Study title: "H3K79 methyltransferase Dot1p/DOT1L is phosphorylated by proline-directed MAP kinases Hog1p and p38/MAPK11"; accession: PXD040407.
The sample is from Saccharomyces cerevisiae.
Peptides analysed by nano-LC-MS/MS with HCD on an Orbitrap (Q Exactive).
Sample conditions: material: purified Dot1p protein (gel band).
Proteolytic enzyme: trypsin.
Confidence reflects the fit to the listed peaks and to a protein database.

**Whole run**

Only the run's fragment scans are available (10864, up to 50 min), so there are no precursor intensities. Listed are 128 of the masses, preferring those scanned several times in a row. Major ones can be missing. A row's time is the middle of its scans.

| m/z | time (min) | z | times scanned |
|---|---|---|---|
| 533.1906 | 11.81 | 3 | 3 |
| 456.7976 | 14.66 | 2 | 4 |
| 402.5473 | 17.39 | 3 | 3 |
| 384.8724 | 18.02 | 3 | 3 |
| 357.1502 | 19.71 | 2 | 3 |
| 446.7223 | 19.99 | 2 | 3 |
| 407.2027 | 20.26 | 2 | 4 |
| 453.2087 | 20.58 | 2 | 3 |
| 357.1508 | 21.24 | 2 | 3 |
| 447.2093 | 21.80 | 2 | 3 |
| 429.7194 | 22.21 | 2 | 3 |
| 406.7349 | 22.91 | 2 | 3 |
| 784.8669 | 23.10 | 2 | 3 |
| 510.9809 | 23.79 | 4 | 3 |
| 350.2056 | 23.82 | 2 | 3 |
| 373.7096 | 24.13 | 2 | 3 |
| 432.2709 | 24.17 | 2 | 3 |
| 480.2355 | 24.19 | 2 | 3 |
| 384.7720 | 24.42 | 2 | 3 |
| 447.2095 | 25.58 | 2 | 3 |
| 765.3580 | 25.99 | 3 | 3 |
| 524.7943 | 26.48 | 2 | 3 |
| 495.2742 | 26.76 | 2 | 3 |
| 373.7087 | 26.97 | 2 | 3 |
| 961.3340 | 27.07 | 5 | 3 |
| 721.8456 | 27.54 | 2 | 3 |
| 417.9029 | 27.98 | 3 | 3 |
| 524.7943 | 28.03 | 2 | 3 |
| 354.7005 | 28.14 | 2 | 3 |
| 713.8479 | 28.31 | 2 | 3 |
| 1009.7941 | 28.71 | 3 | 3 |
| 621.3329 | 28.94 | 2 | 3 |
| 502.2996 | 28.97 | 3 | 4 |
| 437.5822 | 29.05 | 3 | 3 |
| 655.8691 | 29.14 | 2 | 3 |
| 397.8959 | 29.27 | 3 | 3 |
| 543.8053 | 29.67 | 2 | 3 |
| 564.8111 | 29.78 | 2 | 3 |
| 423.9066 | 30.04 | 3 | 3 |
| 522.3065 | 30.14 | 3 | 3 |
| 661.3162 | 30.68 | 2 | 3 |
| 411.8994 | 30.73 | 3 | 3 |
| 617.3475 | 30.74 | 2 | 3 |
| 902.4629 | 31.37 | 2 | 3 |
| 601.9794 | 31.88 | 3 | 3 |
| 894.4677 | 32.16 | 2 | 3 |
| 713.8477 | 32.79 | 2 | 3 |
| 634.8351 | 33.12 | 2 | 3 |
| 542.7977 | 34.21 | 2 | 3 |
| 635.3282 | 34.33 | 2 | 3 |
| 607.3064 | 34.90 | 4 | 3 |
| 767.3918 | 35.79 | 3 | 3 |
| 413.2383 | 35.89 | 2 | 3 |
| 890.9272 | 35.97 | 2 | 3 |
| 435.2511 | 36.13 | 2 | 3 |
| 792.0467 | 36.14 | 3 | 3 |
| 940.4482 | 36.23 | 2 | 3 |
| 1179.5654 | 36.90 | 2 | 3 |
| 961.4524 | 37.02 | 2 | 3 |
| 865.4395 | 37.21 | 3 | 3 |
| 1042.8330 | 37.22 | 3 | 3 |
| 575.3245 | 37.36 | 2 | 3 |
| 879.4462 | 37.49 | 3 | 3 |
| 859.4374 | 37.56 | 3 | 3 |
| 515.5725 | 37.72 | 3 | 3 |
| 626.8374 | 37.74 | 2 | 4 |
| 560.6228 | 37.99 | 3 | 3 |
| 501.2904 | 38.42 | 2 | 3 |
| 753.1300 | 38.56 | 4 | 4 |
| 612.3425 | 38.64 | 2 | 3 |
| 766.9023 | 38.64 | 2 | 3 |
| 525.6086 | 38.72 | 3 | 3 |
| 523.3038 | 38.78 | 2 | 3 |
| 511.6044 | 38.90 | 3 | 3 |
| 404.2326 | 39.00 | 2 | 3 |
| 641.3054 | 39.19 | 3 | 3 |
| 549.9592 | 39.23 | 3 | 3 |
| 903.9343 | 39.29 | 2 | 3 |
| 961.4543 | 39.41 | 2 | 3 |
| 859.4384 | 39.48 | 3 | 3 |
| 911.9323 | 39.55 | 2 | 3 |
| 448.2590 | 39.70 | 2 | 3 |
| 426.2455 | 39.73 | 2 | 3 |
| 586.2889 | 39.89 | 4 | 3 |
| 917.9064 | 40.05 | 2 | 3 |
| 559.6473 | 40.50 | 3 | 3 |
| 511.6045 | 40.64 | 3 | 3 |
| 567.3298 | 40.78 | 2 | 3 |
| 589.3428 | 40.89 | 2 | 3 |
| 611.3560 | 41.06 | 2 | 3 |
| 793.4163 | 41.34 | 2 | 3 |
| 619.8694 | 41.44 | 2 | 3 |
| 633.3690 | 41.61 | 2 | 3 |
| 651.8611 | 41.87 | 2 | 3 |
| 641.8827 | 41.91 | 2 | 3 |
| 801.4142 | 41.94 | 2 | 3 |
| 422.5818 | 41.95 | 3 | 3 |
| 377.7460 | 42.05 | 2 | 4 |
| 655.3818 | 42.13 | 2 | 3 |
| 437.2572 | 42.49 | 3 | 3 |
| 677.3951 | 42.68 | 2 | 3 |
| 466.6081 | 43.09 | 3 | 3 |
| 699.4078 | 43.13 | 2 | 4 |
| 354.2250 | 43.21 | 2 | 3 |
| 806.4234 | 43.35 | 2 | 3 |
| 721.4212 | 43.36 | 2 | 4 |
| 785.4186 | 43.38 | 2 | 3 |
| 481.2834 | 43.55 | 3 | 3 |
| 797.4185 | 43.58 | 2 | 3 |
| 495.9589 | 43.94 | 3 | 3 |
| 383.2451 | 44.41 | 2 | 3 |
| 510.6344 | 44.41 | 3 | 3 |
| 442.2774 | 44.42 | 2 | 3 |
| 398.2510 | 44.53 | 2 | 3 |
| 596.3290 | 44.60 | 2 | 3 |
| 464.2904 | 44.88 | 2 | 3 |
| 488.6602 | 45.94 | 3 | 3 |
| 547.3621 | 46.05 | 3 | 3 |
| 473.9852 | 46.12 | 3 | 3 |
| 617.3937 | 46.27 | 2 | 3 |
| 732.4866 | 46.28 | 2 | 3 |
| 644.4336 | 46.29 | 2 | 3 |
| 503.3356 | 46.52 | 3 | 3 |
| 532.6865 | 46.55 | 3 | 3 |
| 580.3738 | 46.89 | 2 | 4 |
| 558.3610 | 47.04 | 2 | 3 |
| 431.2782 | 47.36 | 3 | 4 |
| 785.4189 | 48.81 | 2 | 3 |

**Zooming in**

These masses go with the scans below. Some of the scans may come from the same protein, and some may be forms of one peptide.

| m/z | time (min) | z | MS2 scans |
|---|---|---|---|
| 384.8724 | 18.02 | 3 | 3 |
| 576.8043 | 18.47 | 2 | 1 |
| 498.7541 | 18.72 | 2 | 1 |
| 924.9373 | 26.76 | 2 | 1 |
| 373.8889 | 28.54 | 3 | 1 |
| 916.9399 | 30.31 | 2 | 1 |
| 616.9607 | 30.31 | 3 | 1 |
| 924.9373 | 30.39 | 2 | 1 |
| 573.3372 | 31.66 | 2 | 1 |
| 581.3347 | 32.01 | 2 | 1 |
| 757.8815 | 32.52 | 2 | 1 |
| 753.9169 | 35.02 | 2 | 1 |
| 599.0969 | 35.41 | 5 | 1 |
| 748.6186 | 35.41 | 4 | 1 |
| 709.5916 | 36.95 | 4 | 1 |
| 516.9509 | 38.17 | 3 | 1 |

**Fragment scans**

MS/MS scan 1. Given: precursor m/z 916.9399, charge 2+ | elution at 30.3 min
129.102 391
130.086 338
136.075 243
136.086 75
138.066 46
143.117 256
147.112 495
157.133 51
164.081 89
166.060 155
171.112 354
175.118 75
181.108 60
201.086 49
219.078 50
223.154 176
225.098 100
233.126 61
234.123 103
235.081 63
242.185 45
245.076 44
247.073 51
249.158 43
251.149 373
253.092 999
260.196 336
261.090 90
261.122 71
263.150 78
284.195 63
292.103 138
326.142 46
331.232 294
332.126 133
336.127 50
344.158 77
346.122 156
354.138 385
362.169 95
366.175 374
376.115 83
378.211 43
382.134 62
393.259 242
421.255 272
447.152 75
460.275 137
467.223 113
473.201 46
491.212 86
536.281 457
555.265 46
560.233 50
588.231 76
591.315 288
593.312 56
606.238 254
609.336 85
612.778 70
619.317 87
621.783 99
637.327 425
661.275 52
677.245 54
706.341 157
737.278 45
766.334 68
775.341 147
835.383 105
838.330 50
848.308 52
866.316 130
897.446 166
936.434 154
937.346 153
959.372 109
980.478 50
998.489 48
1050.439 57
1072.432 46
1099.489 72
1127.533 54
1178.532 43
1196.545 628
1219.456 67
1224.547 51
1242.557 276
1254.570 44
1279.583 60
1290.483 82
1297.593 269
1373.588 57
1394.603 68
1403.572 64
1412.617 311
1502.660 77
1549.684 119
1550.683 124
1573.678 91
Peak labels: y1-H2O at 129.102, y1-NH3 at 130.086, immonium Y at 136.075, a2 at 143.117, y1 at 147.112, b2 at 171.112, internal EA at 201.086, internal DM-CO at 219.078, internal IH-CO at 223.154, internal HD-CO at 225.098, internal PY-CO at 233.126, y2-H2O at 242.185, internal ED at 245.076, internal DM at 247.073, internal IH at 251.149, internal HD at 253.092, y2 at 260.196, internal ME at 261.090, internal PY at 261.122, b3 at 284.195, y3 at 331.232, internal MEA at 332.126, internal HDT-H2O at 336.127, internal TPY-H2O at 344.158, internal TED at 346.122, internal HDT at 354.138, internal TPY at 362.169, internal IHD at 366.175, internal EDM at 376.115, a4 at 393.259, b4 at 421.255, internal DMEA at 447.152, y4 at 460.275, internal IHDT at 467.223, internal PYTE at 491.212, b5 at 536.281, b10-H2O²⁺ at 555.265, y5 at 591.315, internal PYTED at 606.238, a6 at 609.336, b11-H2O²⁺ at 612.778, b6-H2O at 619.317, b11²⁺ at 621.783, b6 at 637.327, y6 at 706.341, internal PYTEDM at 737.278, y13-H2O²⁺ at 766.334, y13²⁺ at 775.341, y7 at 835.383, b8 at 897.446, y8 at 936.434, b9-H2O at 980.478, b9 at 998.489, y9 at 1099.489, b10 at 1127.533, y10-H2O at 1178.532, y10 at 1196.545, b11-H2O at 1224.547, b11 at 1242.557, y11-H2O at 1279.583, y11 at 1297.593, b12 at 1373.588, y12-H2O at 1394.603, y12 at 1412.617, y13 at 1549.684, y13 M+1 at 1550.683, b14 at 1573.678
Putative peptide: AVIHDTPYTEDMEALK (99%)
From: Protein SSD1 (SSD1, P24276)

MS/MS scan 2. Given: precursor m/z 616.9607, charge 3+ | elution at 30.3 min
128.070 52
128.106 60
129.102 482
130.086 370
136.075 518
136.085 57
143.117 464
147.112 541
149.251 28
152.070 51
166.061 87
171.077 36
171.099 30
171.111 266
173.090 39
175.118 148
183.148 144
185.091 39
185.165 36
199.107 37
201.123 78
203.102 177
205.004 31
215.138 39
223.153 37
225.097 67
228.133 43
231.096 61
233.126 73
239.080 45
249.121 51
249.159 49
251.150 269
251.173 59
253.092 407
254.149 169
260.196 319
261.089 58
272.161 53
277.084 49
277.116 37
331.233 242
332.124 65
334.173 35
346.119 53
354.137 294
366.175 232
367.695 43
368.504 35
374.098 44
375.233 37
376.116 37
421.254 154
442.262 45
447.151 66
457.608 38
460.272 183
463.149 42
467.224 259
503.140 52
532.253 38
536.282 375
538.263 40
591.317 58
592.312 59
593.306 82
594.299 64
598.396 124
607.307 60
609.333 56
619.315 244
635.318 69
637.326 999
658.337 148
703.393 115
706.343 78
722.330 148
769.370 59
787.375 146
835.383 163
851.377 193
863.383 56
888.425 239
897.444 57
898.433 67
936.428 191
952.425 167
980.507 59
Relative to scan 1, the neutral mass is about 16.00 Da heavier. Shared peaks include scan 1's b4, b5, b6, b8, y1, y2, y3 and y4. Shifted by that mass: scan 1's y5 to 607.307, y6 to 722.330, y7 to 851.377, y8 to 952.425.
Peak labels: y1-H2O at 129.102, y1-NH3 at 130.086, immonium Y at 136.075, a2 at 143.117, y1 at 147.112, b2 at 171.111, internal TP at 199.107, internal TE-CO at 203.102, internal IH-CO at 223.153, internal HD-CO at 225.097, internal TE at 231.096, internal IH at 251.150, internal HD at 253.092, y2 at 260.196, internal M(ox)E at 277.084, y3 at 331.233, internal HDT at 354.137, internal IHD at 366.175, b7²⁺ at 367.695, b4 at 421.254, y4-H2O at 442.262, y4 at 460.272, internal DM(ox)EA at 463.149, internal IHDT at 467.224, b5 at 536.282, y5 at 607.307, a6 at 609.333, b6-H2O at 619.315, b6 at 637.326, y6-CH4SO at 658.337, y6 at 722.330, y7-CH4SO at 787.375, y7 at 851.377, y8-CH4SO at 888.425, b8 at 897.444, y8 at 952.425
Putative peptide: AVIHDTPYTEDM(ox)EALK (99%)
From: Protein SSD1 (SSD1, P24276)

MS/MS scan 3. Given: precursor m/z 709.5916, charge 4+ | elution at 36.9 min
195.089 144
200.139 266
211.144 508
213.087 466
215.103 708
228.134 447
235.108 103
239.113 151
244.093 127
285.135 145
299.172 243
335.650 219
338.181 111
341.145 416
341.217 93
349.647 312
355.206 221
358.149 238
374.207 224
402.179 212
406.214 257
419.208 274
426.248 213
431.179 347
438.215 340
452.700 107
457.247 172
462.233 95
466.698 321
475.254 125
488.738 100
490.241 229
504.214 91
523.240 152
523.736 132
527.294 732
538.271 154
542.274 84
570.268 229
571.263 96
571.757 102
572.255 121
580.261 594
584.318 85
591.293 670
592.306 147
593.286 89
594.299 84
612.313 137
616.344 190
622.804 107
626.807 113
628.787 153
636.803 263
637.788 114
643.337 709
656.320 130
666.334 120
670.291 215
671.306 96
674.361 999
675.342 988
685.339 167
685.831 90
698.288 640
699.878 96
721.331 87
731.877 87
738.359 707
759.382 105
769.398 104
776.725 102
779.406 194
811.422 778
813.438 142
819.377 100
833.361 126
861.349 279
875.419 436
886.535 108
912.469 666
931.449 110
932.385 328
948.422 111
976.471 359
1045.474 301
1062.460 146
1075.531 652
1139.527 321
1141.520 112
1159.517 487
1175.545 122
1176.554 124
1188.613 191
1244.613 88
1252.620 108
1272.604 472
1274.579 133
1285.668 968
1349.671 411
Peak labels: b2 at 215.103, internal ALN at 299.172, internal PDQ at 341.145, internal LNL at 341.217, y3-CH4SO at 355.206, internal YGH at 358.149, internal PIY at 374.207, y3-NH3 at 402.179, y7-CH4SO²⁺ at 406.214, y3 at 419.208, y4-CH4SO at 426.248, y7²⁺ at 438.215, internal YALN at 462.233, internal PIYT at 475.254, y8²⁺ at 488.738, y4 at 490.241, y5-CH4SO at 527.294, y9-CH4SO²⁺ at 538.271, y9²⁺ at 570.268, y5 at 591.293, internal PIYTH at 612.313, y10²⁺ at 626.807, y11-CH4SO²⁺ at 643.337, y11-H2O²⁺ at 666.334, y6-CH4SO at 674.361, y11²⁺ at 675.342, internal PDQYGH at 698.288, y12-CH4SO²⁺ at 699.878, y6-NH3 at 721.331, y12²⁺ at 731.877, y6 at 738.359, internal PIYTHF at 759.382, y7-CH4SO at 811.422, y7 at 875.419, y8-CH4SO at 912.469, y8 at 976.471, y9-CH4SO at 1075.531, y9 at 1139.527, y10-CH4SO at 1188.613, y10 at 1252.620, y11-CH4SO at 1285.668, y11 at 1349.671
Putative peptide: VDPDQYGHYALNLPIYTHFTAPM(ox)R (90%)
From: Protein SSD1 (SSD1, P24276)

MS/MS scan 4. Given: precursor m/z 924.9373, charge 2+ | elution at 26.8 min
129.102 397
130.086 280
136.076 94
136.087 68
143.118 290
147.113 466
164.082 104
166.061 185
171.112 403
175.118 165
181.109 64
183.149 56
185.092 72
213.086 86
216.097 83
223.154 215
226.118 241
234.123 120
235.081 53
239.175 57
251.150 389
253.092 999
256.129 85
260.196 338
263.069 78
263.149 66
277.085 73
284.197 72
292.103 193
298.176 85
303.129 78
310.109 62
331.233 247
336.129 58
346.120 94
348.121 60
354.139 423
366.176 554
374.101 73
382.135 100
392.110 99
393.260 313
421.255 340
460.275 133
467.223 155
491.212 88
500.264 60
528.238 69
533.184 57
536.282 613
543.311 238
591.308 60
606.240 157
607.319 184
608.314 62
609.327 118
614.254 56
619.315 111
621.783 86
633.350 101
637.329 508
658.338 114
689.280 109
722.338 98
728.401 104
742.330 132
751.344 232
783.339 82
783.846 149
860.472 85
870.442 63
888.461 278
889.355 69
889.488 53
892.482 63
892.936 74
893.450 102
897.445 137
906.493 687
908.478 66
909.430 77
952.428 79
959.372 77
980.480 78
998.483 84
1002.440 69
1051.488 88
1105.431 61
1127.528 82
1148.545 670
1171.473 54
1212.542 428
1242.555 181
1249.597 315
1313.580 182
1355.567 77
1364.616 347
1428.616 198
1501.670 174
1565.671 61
Same neutral mass as scan 2, at another charge, but 4 min earlier. Shared peaks include that scan's b6, b8, y1, y2, y3, y4, y6 and y8.
Peak labels: y1-H2O at 129.102, y1-NH3 at 130.086, immonium Y at 136.076, a2 at 143.118, y1 at 147.113, b2 at 171.112, y2 at 260.196, b3 at 284.197, y3 at 331.233, internal HDT-H2O at 336.129, internal M(ox)EA at 348.121, internal HDT at 354.139, internal IHD at 366.176, internal EDM(ox)-H2O at 374.101, internal EDM(ox) at 392.110, a4 at 393.260, b4 at 421.255, y4 at 460.275, internal IHDT at 467.223, internal PYTE at 491.212, b5 at 536.282, y5-CH4SO at 543.311, internal PYTED at 606.240, b6-H2O at 619.315, b11²⁺ at 621.783, b6 at 637.329, y6-CH4SO at 658.338, y6 at 722.338, y13-CH4SO²⁺ at 751.344, y13²⁺ at 783.339, y13²⁺ M+1 at 783.846, prec-CH4SO²⁺ at 892.936, b8 at 897.445, y8 at 952.428, b9-H2O at 980.480, b9 at 998.483, y9-CH4SO at 1051.488, b10 at 1127.528, y10-CH4SO at 1148.545, y10 at 1212.542, b11 at 1242.555, y11-CH4SO at 1249.597, y11 at 1313.580, y12-CH4SO at 1364.616, y12 at 1428.616, y13-CH4SO at 1501.670, y13 at 1565.671
Putative peptide: AVIHDTPYTEDM(ox)EALK (99%)
From: Protein SSD1 (SSD1, P24276)

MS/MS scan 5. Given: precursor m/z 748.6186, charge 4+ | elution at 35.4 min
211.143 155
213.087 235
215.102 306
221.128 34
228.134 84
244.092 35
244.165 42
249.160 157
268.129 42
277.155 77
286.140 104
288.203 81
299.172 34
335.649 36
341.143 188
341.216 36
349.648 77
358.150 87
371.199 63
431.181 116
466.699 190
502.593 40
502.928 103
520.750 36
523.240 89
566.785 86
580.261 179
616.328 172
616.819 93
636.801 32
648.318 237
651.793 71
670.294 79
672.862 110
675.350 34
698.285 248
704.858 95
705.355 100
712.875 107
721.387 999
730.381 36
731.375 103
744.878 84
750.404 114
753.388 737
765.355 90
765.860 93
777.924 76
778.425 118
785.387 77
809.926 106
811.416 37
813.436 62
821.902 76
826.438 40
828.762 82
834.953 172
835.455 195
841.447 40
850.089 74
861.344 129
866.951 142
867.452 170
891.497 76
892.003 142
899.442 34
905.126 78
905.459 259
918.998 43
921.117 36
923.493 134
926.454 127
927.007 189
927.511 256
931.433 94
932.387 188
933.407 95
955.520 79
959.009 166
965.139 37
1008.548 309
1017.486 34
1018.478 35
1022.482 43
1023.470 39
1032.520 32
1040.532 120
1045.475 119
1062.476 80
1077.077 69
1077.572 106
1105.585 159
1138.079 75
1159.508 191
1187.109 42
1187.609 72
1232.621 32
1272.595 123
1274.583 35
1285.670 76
Relative to scan 3, this peptide measures about 156.11 Da heavier. Shared peaks include that scan's b2. Shifted by that mass, divided by the ion's charge: scan 3's y8²⁺ to 566.785 (y9²⁺ here), y9²⁺ to 648.318 (y10²⁺ here), y10²⁺ to 704.858 (y11²⁺ here), y11²⁺ to 753.388 (y12²⁺ here), y12²⁺ to 809.926 (y13²⁺ here).
Peak labels: b2 at 215.102, internal ALN at 299.172, internal PDQ at 341.143, internal LNL at 341.216, internal YGH at 358.150, y12³⁺ at 502.593, y9²⁺ at 566.785, y10²⁺ at 648.318, y11-CH4SO²⁺ at 672.862, internal PDQYGH at 698.285, y11²⁺ at 704.858, y11²⁺ M+1 at 705.355, y12-CH4SO²⁺ at 721.387, y12-NH3²⁺ at 744.878, y12²⁺ at 753.388, y13-CH4SO²⁺ at 777.924, y13-CH4SO²⁺ M+1 at 778.425, y13²⁺ at 809.926, y14-CH4SO²⁺ at 834.953, y14-CH4SO²⁺ M+1 at 835.455, y14²⁺ at 866.951, y14²⁺ M+1 at 867.452, y15-CH4SO²⁺ at 891.497, y15-CH4SO²⁺ M+1 at 892.003, y15²⁺ at 923.493, y23³⁺ at 926.454, y16-CH4SO²⁺ at 927.007, y16-CH4SO²⁺ M+1 at 927.511, y16²⁺ at 959.009, y17-CH4SO²⁺ at 1008.548, y17²⁺ at 1040.532
Putative peptide: VDPDQYGHYALNLPIYTHFTAPM(ox)RR (90%)
From: Protein SSD1 (SSD1, P24276)

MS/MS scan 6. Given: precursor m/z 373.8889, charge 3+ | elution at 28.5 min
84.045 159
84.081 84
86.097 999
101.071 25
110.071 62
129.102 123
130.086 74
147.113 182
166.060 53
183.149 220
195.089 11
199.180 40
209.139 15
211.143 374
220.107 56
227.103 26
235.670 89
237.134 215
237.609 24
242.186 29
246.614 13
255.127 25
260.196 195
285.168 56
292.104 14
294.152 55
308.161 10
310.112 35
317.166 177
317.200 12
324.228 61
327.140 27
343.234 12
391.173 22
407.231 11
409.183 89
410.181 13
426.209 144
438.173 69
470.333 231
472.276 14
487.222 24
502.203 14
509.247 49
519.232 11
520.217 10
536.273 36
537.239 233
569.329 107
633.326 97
Peak labels: immonium Q-NH3 at 84.045, immonium K-NH3 at 84.081, immonium L/I at 86.097, immonium Q at 101.071, immonium H at 110.071, y1-H2O at 129.102, y1-NH3 at 130.086, y1 at 147.113, internal LP-CO at 183.149, internal HG at 195.089, a2 at 209.139, internal LP at 211.143, y4²⁺ at 235.670, b2 at 237.134, y2-H2O at 242.186, y2 at 260.196, b3 at 294.152, internal HGD at 310.112, internal LPL at 324.228, b4-H2O at 391.173, b4 at 409.183, internal HGDQ at 438.173, y4 at 470.333, a5 at 509.247, b5-H2O at 519.232, b5-NH3 at 520.217, b5 at 537.239
Putative peptide: VHGDQLPLIK (99%)
From: Protein SSD1 (SSD1, P24276)

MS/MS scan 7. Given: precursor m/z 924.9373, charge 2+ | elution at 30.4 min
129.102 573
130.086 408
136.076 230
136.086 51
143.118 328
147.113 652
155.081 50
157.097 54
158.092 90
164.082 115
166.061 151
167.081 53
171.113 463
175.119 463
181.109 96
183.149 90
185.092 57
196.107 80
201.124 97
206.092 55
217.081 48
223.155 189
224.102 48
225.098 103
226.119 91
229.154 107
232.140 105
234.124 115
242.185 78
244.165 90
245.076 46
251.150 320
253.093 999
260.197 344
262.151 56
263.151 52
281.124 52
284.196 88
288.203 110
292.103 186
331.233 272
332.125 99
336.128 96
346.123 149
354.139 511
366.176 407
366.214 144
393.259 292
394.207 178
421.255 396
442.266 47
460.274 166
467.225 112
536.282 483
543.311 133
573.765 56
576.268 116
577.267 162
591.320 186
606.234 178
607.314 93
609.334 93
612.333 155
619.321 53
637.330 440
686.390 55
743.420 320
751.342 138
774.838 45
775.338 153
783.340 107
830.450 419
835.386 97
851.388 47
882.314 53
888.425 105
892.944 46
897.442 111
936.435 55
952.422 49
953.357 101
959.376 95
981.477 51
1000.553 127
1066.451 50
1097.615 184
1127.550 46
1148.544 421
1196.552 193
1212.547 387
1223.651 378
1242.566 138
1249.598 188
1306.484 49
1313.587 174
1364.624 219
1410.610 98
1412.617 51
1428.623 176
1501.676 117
Same precursor as scan 4, but 4 min later. The peaks in common include that scan's y2, y3, y4, y8, y10, y11, y12 and y13²⁺.
Peak labels: y1-H2O at 129.102, y1-NH3 at 130.086, immonium Y at 136.076, a2 at 143.118, y1 at 147.113, b2 at 171.113, y2-H2O at 242.185, y2 at 260.197, b3 at 284.196, y3 at 331.233, internal HDT-H2O at 336.128, internal TED at 346.123, internal HDT at 354.139, internal IHD at 366.176, a4 at 393.259, b4 at 421.255, y4-H2O at 442.266, y4 at 460.274, internal IHDT at 467.225, b5 at 536.282, y5-CH4SO at 543.311, y5 at 607.314, a6 at 609.334, b6-H2O at 619.321, b6 at 637.330, y13-CH4SO²⁺ at 751.342, y13-NH3²⁺ at 774.838, y13²⁺ at 783.340, y7 at 851.388, y8-CH4SO at 888.425, b8 at 897.442, y8 at 952.422, b10 at 1127.550, y10-CH4SO at 1148.544, y10 at 1212.547, b11 at 1242.566, y11-CH4SO at 1249.598, y11 at 1313.587, y12-CH4SO at 1364.624, y12-H2O at 1410.610, y12 at 1428.623, y13-CH4SO at 1501.676
Putative peptide: AVIHDTPYTEDM(ox)EALK (99%)
From: Protein SSD1 (SSD1, P24276)

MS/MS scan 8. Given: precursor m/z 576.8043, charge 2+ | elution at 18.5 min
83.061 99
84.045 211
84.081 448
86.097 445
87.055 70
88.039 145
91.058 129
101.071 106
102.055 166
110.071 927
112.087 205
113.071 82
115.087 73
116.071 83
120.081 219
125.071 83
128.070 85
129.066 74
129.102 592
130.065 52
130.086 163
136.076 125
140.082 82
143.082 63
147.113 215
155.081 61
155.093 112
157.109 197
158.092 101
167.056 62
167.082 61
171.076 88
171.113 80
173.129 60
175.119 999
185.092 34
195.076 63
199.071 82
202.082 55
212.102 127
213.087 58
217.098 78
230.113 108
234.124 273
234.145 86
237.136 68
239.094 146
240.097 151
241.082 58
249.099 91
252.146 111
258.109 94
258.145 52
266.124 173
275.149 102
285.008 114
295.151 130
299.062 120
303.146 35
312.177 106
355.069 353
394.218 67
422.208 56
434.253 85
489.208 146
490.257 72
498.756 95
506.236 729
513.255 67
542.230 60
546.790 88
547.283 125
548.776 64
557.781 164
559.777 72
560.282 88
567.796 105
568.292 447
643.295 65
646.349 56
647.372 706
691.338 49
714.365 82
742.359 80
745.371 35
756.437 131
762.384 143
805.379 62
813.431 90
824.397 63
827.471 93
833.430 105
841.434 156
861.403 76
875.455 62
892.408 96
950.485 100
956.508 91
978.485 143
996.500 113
Peak labels: immonium D at 88.039, immonium H at 110.071, immonium R-NH3 at 112.087, immonium Y at 136.076, y1-H2O at 157.109, y1-NH3 at 158.092, y1 at 175.119, y2-NH3 at 295.151, b2-NH3 at 303.146, y2 at 312.177, y3-NH3 at 394.218, b4-NH3 at 489.208, y8²⁺ at 498.756, b4 at 506.236, prec-H2O²⁺ at 567.796, prec-NH3²⁺ at 568.292, b5 at 643.295, y5 at 647.372, a6 at 714.365, b6 at 742.359, y6-NH3 at 745.371, a7 at 813.431, b7-NH3 at 824.397, y7 at 833.430, b7 at 841.434, b8 at 978.485, y8 at 996.500
Putative peptide: RYADHVVHR (99%)
From: Protein SSD1 (SSD1, P24276)

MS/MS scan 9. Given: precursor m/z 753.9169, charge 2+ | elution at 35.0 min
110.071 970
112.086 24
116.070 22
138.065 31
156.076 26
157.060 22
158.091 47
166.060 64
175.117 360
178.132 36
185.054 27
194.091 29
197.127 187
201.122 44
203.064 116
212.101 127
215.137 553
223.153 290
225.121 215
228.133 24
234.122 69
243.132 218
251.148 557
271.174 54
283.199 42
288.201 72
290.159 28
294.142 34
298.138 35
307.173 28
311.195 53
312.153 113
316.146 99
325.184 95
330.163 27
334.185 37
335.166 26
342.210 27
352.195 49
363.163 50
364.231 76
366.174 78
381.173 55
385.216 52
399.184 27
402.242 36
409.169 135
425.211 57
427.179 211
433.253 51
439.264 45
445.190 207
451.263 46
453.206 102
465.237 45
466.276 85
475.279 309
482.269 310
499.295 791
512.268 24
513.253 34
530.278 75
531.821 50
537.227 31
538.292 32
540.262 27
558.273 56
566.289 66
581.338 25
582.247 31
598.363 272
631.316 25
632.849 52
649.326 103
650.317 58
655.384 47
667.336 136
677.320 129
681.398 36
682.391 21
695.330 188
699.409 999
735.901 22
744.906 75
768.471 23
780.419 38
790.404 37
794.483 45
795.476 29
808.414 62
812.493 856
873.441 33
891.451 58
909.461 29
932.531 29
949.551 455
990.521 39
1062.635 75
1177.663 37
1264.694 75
Peak labels: immonium H at 110.071, immonium R-NH3 at 112.086, y1-NH3 at 158.091, y1 at 175.117, internal SD-H2O at 185.054, internal VP at 197.127, internal LS at 201.122, internal SD at 203.064, internal PN at 212.101, a2 at 215.137, internal LH-CO at 223.153, b2-H2O at 225.121, internal NL at 228.133, b2 at 243.132, internal LH at 251.148, y2-NH3 at 271.174, y2 at 288.201, internal LSD-H2O at 298.138, b3-H2O at 312.153, internal LSD at 316.146, internal PNL at 325.184, b3 at 330.163, internal HLT-H2O at 334.185, internal HLT at 352.195, internal LHL at 364.231, internal DLH at 366.174, y3-NH3 at 385.216, y3 at 402.242, b4-H2O at 427.179, b4 at 445.190, internal HLTV at 451.263, internal SDLH at 453.206, y8-H2O²⁺ at 466.276, y8²⁺ at 475.279, y4-NH3 at 482.269, y4 at 499.295, a5 at 530.278, y9²⁺ at 531.821, b5-H2O at 540.262, b5 at 558.273, y5-NH3 at 581.338, y5 at 598.363, y11²⁺ at 632.849, a6 at 667.336, b6-H2O at 677.320, y6-H2O at 681.398, b6 at 695.330, y6 at 699.409, prec-H2O²⁺ at 744.906, a7 at 780.419, b7-H2O at 790.404, y7-H2O at 794.483, b7 at 808.414, y7 at 812.493, b8-H2O at 891.451, b8 at 909.461, y8-NH3 at 932.531, y8 at 949.551, b9-H2O at 990.521, y9 at 1062.635, y10 at 1177.663, y11 at 1264.694
Putative peptide: ELSDLHLTVPNLR (99%)
From: Protein SSD1 (SSD1, P24276)

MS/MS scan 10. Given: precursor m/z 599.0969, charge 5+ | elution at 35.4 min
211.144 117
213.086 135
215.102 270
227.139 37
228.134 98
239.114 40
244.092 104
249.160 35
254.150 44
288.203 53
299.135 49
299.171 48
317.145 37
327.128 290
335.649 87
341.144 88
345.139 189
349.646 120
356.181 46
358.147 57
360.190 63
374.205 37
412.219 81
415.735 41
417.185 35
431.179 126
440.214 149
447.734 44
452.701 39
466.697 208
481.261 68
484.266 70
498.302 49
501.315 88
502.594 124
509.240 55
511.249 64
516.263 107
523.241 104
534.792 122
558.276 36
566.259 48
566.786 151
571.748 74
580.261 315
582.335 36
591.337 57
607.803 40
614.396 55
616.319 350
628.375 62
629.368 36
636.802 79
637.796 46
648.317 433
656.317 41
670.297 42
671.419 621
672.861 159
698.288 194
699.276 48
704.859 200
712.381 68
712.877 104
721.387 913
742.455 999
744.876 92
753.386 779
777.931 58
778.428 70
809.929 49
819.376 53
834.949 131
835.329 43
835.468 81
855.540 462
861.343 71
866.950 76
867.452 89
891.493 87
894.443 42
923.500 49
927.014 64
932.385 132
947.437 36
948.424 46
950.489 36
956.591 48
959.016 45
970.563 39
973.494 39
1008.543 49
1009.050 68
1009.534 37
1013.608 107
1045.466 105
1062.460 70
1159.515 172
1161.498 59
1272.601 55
Same neutral mass as scan 5, at another charge and at about the same time. Shared peaks include that scan's y10²⁺, y11²⁺, y12²⁺, y12³⁺, y13²⁺, y14²⁺, y15²⁺ and y16²⁺.
Peak labels: b2 at 215.102, internal ALN at 299.171, internal PDQ at 341.144, internal YGH at 358.147, internal PIY at 374.205, y7-CH4SO²⁺ at 415.735, y7²⁺ at 447.734, y8-CH4SO²⁺ at 484.266, y12³⁺ at 502.594, y8²⁺ at 516.263, y9-CH4SO²⁺ at 534.792, y4-NH3 at 558.276, y9²⁺ at 566.786, y10-CH4SO²⁺ at 616.319, y10²⁺ at 648.317, y11-CH4SO²⁺ at 672.861, internal PDQYGH at 698.288, y11²⁺ at 704.859, y12-CH4SO²⁺ at 721.387, y12-NH3²⁺ at 744.876, y12²⁺ at 753.386, y13-CH4SO²⁺ at 777.931, y13-CH4SO²⁺ M+1 at 778.428, y13²⁺ at 809.929, y14-CH4SO²⁺ at 834.949, y14²⁺ at 866.950, y14²⁺ M+1 at 867.452, y15-CH4SO²⁺ at 891.493, y15²⁺ at 923.500, y16-CH4SO²⁺ at 927.014, y16-NH3²⁺ at 950.489, y16²⁺ at 959.016
Putative peptide: VDPDQYGHYALNLPIYTHFTAPM(ox)RR (99%)
From: Protein SSD1 (SSD1, P24276)

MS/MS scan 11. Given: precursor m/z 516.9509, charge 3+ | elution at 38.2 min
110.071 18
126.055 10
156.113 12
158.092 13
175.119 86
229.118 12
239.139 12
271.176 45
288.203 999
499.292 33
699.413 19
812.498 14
Peak labels: immonium H at 110.071, y1-NH3 at 158.092, y1 at 175.119, internal DL at 229.118, y2-NH3 at 271.176, y2 at 288.203, y6 at 699.413, y7 at 812.498
Putative peptide: (ac)-ELSDLHLTVPNLR (40%)
From: Protein SSD1 (SSD1, P24276), if the peptide is right

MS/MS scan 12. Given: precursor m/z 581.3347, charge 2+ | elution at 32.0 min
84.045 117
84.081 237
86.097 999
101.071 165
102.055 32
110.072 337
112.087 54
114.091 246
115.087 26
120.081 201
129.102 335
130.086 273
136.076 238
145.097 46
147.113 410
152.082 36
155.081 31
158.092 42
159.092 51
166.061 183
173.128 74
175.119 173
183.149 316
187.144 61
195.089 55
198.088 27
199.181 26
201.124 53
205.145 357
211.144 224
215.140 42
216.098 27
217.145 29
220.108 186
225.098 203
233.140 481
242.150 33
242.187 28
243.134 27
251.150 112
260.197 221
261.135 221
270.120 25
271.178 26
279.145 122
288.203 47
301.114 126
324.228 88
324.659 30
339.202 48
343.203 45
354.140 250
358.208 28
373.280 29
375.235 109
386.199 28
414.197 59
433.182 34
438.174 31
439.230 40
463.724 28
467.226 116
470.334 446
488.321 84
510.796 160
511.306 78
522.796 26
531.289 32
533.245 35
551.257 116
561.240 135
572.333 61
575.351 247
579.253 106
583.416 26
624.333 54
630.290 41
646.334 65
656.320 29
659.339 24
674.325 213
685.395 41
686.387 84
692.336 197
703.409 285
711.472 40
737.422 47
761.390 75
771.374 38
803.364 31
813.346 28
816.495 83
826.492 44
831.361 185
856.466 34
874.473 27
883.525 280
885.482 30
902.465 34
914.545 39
Compared with scan 6, this peptide measures about 42.01 Da heavier. Recurring here: that scan's y1, y2 and y4. Shifted by that mass: scan 6's b2 to 279.145, b5 to 579.253.
Peak labels: immonium Q-NH3 at 84.045, immonium K-NH3 at 84.081, immonium L/I at 86.097, immonium Q at 101.071, immonium H at 110.072, a1 at 114.091, y1-H2O at 129.102, y1-NH3 at 130.086, y1 at 147.113, internal LP-CO at 183.149, internal HG at 195.089, internal LP at 211.144, internal QL at 242.150, y2-H2O at 242.187, a2 at 251.150, y2 at 260.197, b2-H2O at 261.135, b2 at 279.145, internal GDQ at 301.114, internal LPL at 324.228, internal QLP at 339.202, y3 at 373.280, internal GDQL at 414.197, b4-H2O at 433.182, internal HGDQ at 438.174, y4 at 470.334, y9²⁺ at 510.796, a5 at 551.257, b5-H2O at 561.240, prec-H2O²⁺ at 572.333, b5 at 579.253, y5 at 583.416, b6-H2O at 674.325, b6 at 692.336, y6 at 711.472, b7-H2O at 771.374, a8 at 874.473, y8 at 883.525, b8 at 902.465
Putative peptide: (ac)-VHGDQLPLIK (90%)
From: Protein SSD1 (SSD1, P24276)

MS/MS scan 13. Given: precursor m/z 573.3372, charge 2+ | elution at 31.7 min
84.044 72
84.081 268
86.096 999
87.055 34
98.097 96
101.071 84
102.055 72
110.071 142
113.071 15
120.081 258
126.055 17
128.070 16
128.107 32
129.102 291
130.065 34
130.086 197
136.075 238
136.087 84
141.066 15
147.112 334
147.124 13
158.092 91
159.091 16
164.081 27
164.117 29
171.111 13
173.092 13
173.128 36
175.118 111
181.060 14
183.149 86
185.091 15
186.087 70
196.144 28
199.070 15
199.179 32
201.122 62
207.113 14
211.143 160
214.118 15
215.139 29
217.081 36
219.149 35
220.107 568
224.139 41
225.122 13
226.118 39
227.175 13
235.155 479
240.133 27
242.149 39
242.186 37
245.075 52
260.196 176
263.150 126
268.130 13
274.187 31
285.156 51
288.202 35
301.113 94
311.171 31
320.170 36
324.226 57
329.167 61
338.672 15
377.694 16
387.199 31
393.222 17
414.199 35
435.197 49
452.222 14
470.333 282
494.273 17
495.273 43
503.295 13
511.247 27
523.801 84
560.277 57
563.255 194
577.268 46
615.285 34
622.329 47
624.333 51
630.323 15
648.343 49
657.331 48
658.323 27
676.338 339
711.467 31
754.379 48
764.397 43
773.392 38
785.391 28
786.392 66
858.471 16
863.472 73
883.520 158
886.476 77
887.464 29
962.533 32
Relative to scan 6, this peptide measures about 26.01 Da heavier. Shared peaks include scan 6's y1, y2 and y4. Shifted by that mass: scan 6's b2 to 263.150, b3 to 320.170, b4 to 435.197, b5 to 563.255.
Peak labels: immonium Q-NH3 at 84.044, immonium K-NH3 at 84.081, immonium L/I at 86.096, a1 at 98.097, immonium Q at 101.071, immonium H at 110.071, y1-H2O at 129.102, y1-NH3 at 130.086, y1 at 147.112, internal LP-CO at 183.149, internal LI-CO at 199.179, internal LP at 211.143, internal LI at 227.175, a2 at 235.155, internal QL at 242.149, y2-H2O at 242.186, y2 at 260.196, b2 at 263.150, internal GDQ at 301.113, b3 at 320.170, internal LPL at 324.226, b6²⁺ at 338.672, b7²⁺ at 387.199, internal GDQL at 414.199, b4 at 435.197, y4 at 470.333, b5 at 563.255, a6 at 648.343, b6-H2O at 658.323, b6 at 676.338, y6 at 711.467, b7 at 773.392, y8 at 883.520, b8 at 886.476
Putative peptide: (+26)-VHGDQLPLIK (70%)
From: Protein SSD1 (SSD1, P24276), if the peptide is right

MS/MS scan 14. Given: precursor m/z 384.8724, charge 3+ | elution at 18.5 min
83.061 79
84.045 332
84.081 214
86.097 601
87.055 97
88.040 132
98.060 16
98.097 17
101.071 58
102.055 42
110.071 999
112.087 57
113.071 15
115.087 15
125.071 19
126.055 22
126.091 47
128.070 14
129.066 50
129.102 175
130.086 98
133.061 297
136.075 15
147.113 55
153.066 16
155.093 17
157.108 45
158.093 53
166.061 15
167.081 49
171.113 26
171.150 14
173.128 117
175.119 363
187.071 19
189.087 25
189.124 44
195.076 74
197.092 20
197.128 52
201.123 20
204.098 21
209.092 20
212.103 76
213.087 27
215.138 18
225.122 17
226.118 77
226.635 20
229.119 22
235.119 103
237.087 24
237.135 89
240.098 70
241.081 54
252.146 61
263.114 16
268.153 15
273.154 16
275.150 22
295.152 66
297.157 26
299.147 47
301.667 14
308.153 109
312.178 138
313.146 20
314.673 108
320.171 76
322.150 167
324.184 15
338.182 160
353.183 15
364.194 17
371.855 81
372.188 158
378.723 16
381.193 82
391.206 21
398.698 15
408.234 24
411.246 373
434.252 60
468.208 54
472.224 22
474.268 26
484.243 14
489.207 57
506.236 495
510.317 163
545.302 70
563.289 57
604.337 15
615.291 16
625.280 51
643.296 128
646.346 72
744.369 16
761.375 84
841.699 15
Same neutral mass as scan 8, in a different charge state and at about the same time. The peaks in common include scan 8's b4, b5, y1 and y2.
Peak labels: immonium D at 88.040, immonium H at 110.071, immonium R-NH3 at 112.087, immonium Y at 136.075, y1-H2O at 157.108, y1-NH3 at 158.093, y1 at 175.119, y2-NH3 at 295.152, y2 at 312.178, b5-H2O²⁺ at 313.146, b2 at 320.171, b5²⁺ at 322.150, b3 at 391.206, y3 at 411.246, b4-NH3 at 489.207, b4 at 506.236, y4 at 510.317, b5-H2O at 625.280, b5 at 643.296
Putative peptide: RYADHVVHR (99%)
From: Protein SSD1 (SSD1, P24276)

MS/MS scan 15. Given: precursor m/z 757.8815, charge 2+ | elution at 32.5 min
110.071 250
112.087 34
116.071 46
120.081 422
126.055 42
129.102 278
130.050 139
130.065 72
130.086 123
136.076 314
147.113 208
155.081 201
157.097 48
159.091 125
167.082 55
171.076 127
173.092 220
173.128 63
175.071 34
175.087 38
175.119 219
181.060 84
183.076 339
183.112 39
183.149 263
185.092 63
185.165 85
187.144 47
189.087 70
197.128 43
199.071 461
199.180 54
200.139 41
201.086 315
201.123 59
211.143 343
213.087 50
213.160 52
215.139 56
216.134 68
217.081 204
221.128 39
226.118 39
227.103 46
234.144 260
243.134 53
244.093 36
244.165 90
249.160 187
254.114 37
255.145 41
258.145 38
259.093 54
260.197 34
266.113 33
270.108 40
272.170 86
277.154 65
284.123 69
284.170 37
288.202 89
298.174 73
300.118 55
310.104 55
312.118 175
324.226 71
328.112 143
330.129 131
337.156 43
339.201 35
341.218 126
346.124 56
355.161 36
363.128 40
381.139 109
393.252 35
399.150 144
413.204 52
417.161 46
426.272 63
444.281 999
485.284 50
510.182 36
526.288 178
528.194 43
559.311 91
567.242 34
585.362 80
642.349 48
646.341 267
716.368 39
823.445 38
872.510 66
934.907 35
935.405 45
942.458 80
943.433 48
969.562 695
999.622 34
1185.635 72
Peak labels: y1-H2O at 129.102, y1-NH3 at 130.086, y1 at 147.113, a2 at 173.092, b2-H2O at 183.076, b2 at 201.086, y2-H2O at 216.134, y2 at 234.144, internal PLS at 298.174, internal SDP at 300.118, b3-H2O at 312.118, internal PLI at 324.226, internal ESE-H2O at 328.112, b3 at 330.129, internal ESE at 346.124, b4-H2O at 399.150, internal ISDP at 413.204, b4 at 417.161, y4-H2O at 426.272, y4 at 444.281, y9²⁺ at 485.284, internal PLISD at 526.288, b5-H2O at 528.194, y5 at 559.311, y6 at 646.341, y8 at 872.510, y9 at 969.562, y11 at 1185.635
Putative peptide: EAESEPLISDPLSK (99%)
From: Protein SSD1 (SSD1, P24276)

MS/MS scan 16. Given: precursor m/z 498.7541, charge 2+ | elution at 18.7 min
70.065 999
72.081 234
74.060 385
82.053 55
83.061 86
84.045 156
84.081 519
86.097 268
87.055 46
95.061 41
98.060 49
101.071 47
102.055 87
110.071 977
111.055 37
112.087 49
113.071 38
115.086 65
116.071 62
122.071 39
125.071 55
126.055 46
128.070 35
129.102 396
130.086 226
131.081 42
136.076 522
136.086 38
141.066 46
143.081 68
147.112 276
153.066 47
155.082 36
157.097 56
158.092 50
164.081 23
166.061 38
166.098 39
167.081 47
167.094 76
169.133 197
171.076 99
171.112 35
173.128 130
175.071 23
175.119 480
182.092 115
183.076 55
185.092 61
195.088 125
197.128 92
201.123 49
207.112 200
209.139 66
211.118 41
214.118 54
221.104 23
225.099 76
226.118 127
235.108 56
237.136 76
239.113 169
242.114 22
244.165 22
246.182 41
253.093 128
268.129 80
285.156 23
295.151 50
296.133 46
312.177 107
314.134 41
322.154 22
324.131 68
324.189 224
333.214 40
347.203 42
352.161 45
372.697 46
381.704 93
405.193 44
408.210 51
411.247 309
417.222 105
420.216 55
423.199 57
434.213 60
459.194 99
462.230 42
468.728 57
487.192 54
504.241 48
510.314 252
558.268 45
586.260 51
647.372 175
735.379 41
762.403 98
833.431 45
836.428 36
Against scan 8, this peptide measures about 156.10 Da lighter. Shared peaks include that scan's y1, y2, y5 and y7. Moved by the same mass: that scan's b5 to 487.192 (b4 here), b6 to 586.260 (b5 here).
Peak labels: immonium V at 72.081, immonium H at 110.071, immonium R-NH3 at 112.087, immonium Y at 136.076, y1-NH3 at 158.092, y1 at 175.119, a2 at 207.112, b2 at 235.108, y2-NH3 at 295.151, y2 at 312.177, internal ADH at 324.131, y5²⁺ at 324.189, internal DHV at 352.161, y6-H2O²⁺ at 372.697, y6²⁺ at 381.704, y7-H2O²⁺ at 408.210, y3 at 411.247, y7²⁺ at 417.222, internal ADHV at 423.199, a4 at 459.194, b4 at 487.192, y4 at 510.314, a5 at 558.268, b5 at 586.260, y5 at 647.372, y6 at 762.403, y7 at 833.431
Putative peptide: YADHVVHR (99%)
From: Protein SSD1 (SSD1, P24276)

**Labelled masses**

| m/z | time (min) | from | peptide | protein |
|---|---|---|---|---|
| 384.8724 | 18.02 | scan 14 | RYADHVVHR | SSD1 |
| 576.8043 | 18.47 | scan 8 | RYADHVVHR | SSD1 |
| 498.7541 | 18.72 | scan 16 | YADHVVHR | SSD1 |
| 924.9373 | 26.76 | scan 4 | AVIHDTPYTEDM(ox)EALK | SSD1 |
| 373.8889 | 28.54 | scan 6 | VHGDQLPLIK | SSD1 |
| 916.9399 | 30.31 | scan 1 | AVIHDTPYTEDMEALK | SSD1 |
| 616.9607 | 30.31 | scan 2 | AVIHDTPYTEDM(ox)EALK | SSD1 |
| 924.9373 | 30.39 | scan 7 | AVIHDTPYTEDM(ox)EALK | SSD1 |
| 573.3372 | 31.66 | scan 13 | (+26)-VHGDQLPLIK (uncertain) | SSD1, if the peptide is right |
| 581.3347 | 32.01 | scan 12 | (ac)-VHGDQLPLIK | SSD1 |
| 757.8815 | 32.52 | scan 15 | EAESEPLISDPLSK | SSD1 |
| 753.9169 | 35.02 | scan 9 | ELSDLHLTVPNLR | SSD1 |
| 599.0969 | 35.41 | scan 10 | VDPDQYGHYALNLPIYTHFTAPM(ox)RR | SSD1 |
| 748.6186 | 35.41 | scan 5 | VDPDQYGHYALNLPIYTHFTAPM(ox)RR | SSD1 |
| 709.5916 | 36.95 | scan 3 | VDPDQYGHYALNLPIYTHFTAPM(ox)R | SSD1 |
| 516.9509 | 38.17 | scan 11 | (ac)-ELSDLHLTVPNLR (only a guess) | SSD1, if the peptide is right |

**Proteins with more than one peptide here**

- Scans 1, 2, 3, 4, 5, 6, 7, 8, 9, 10, 12, 14, 15 and 16: 8 peptides of Protein SSD1 (SSD1, P24276). These scans cover residues 976-1008, 1012-1027, 1093-1102 and 1159-1185 of its 1250 residues. Scans 11 and 13 may belong here too.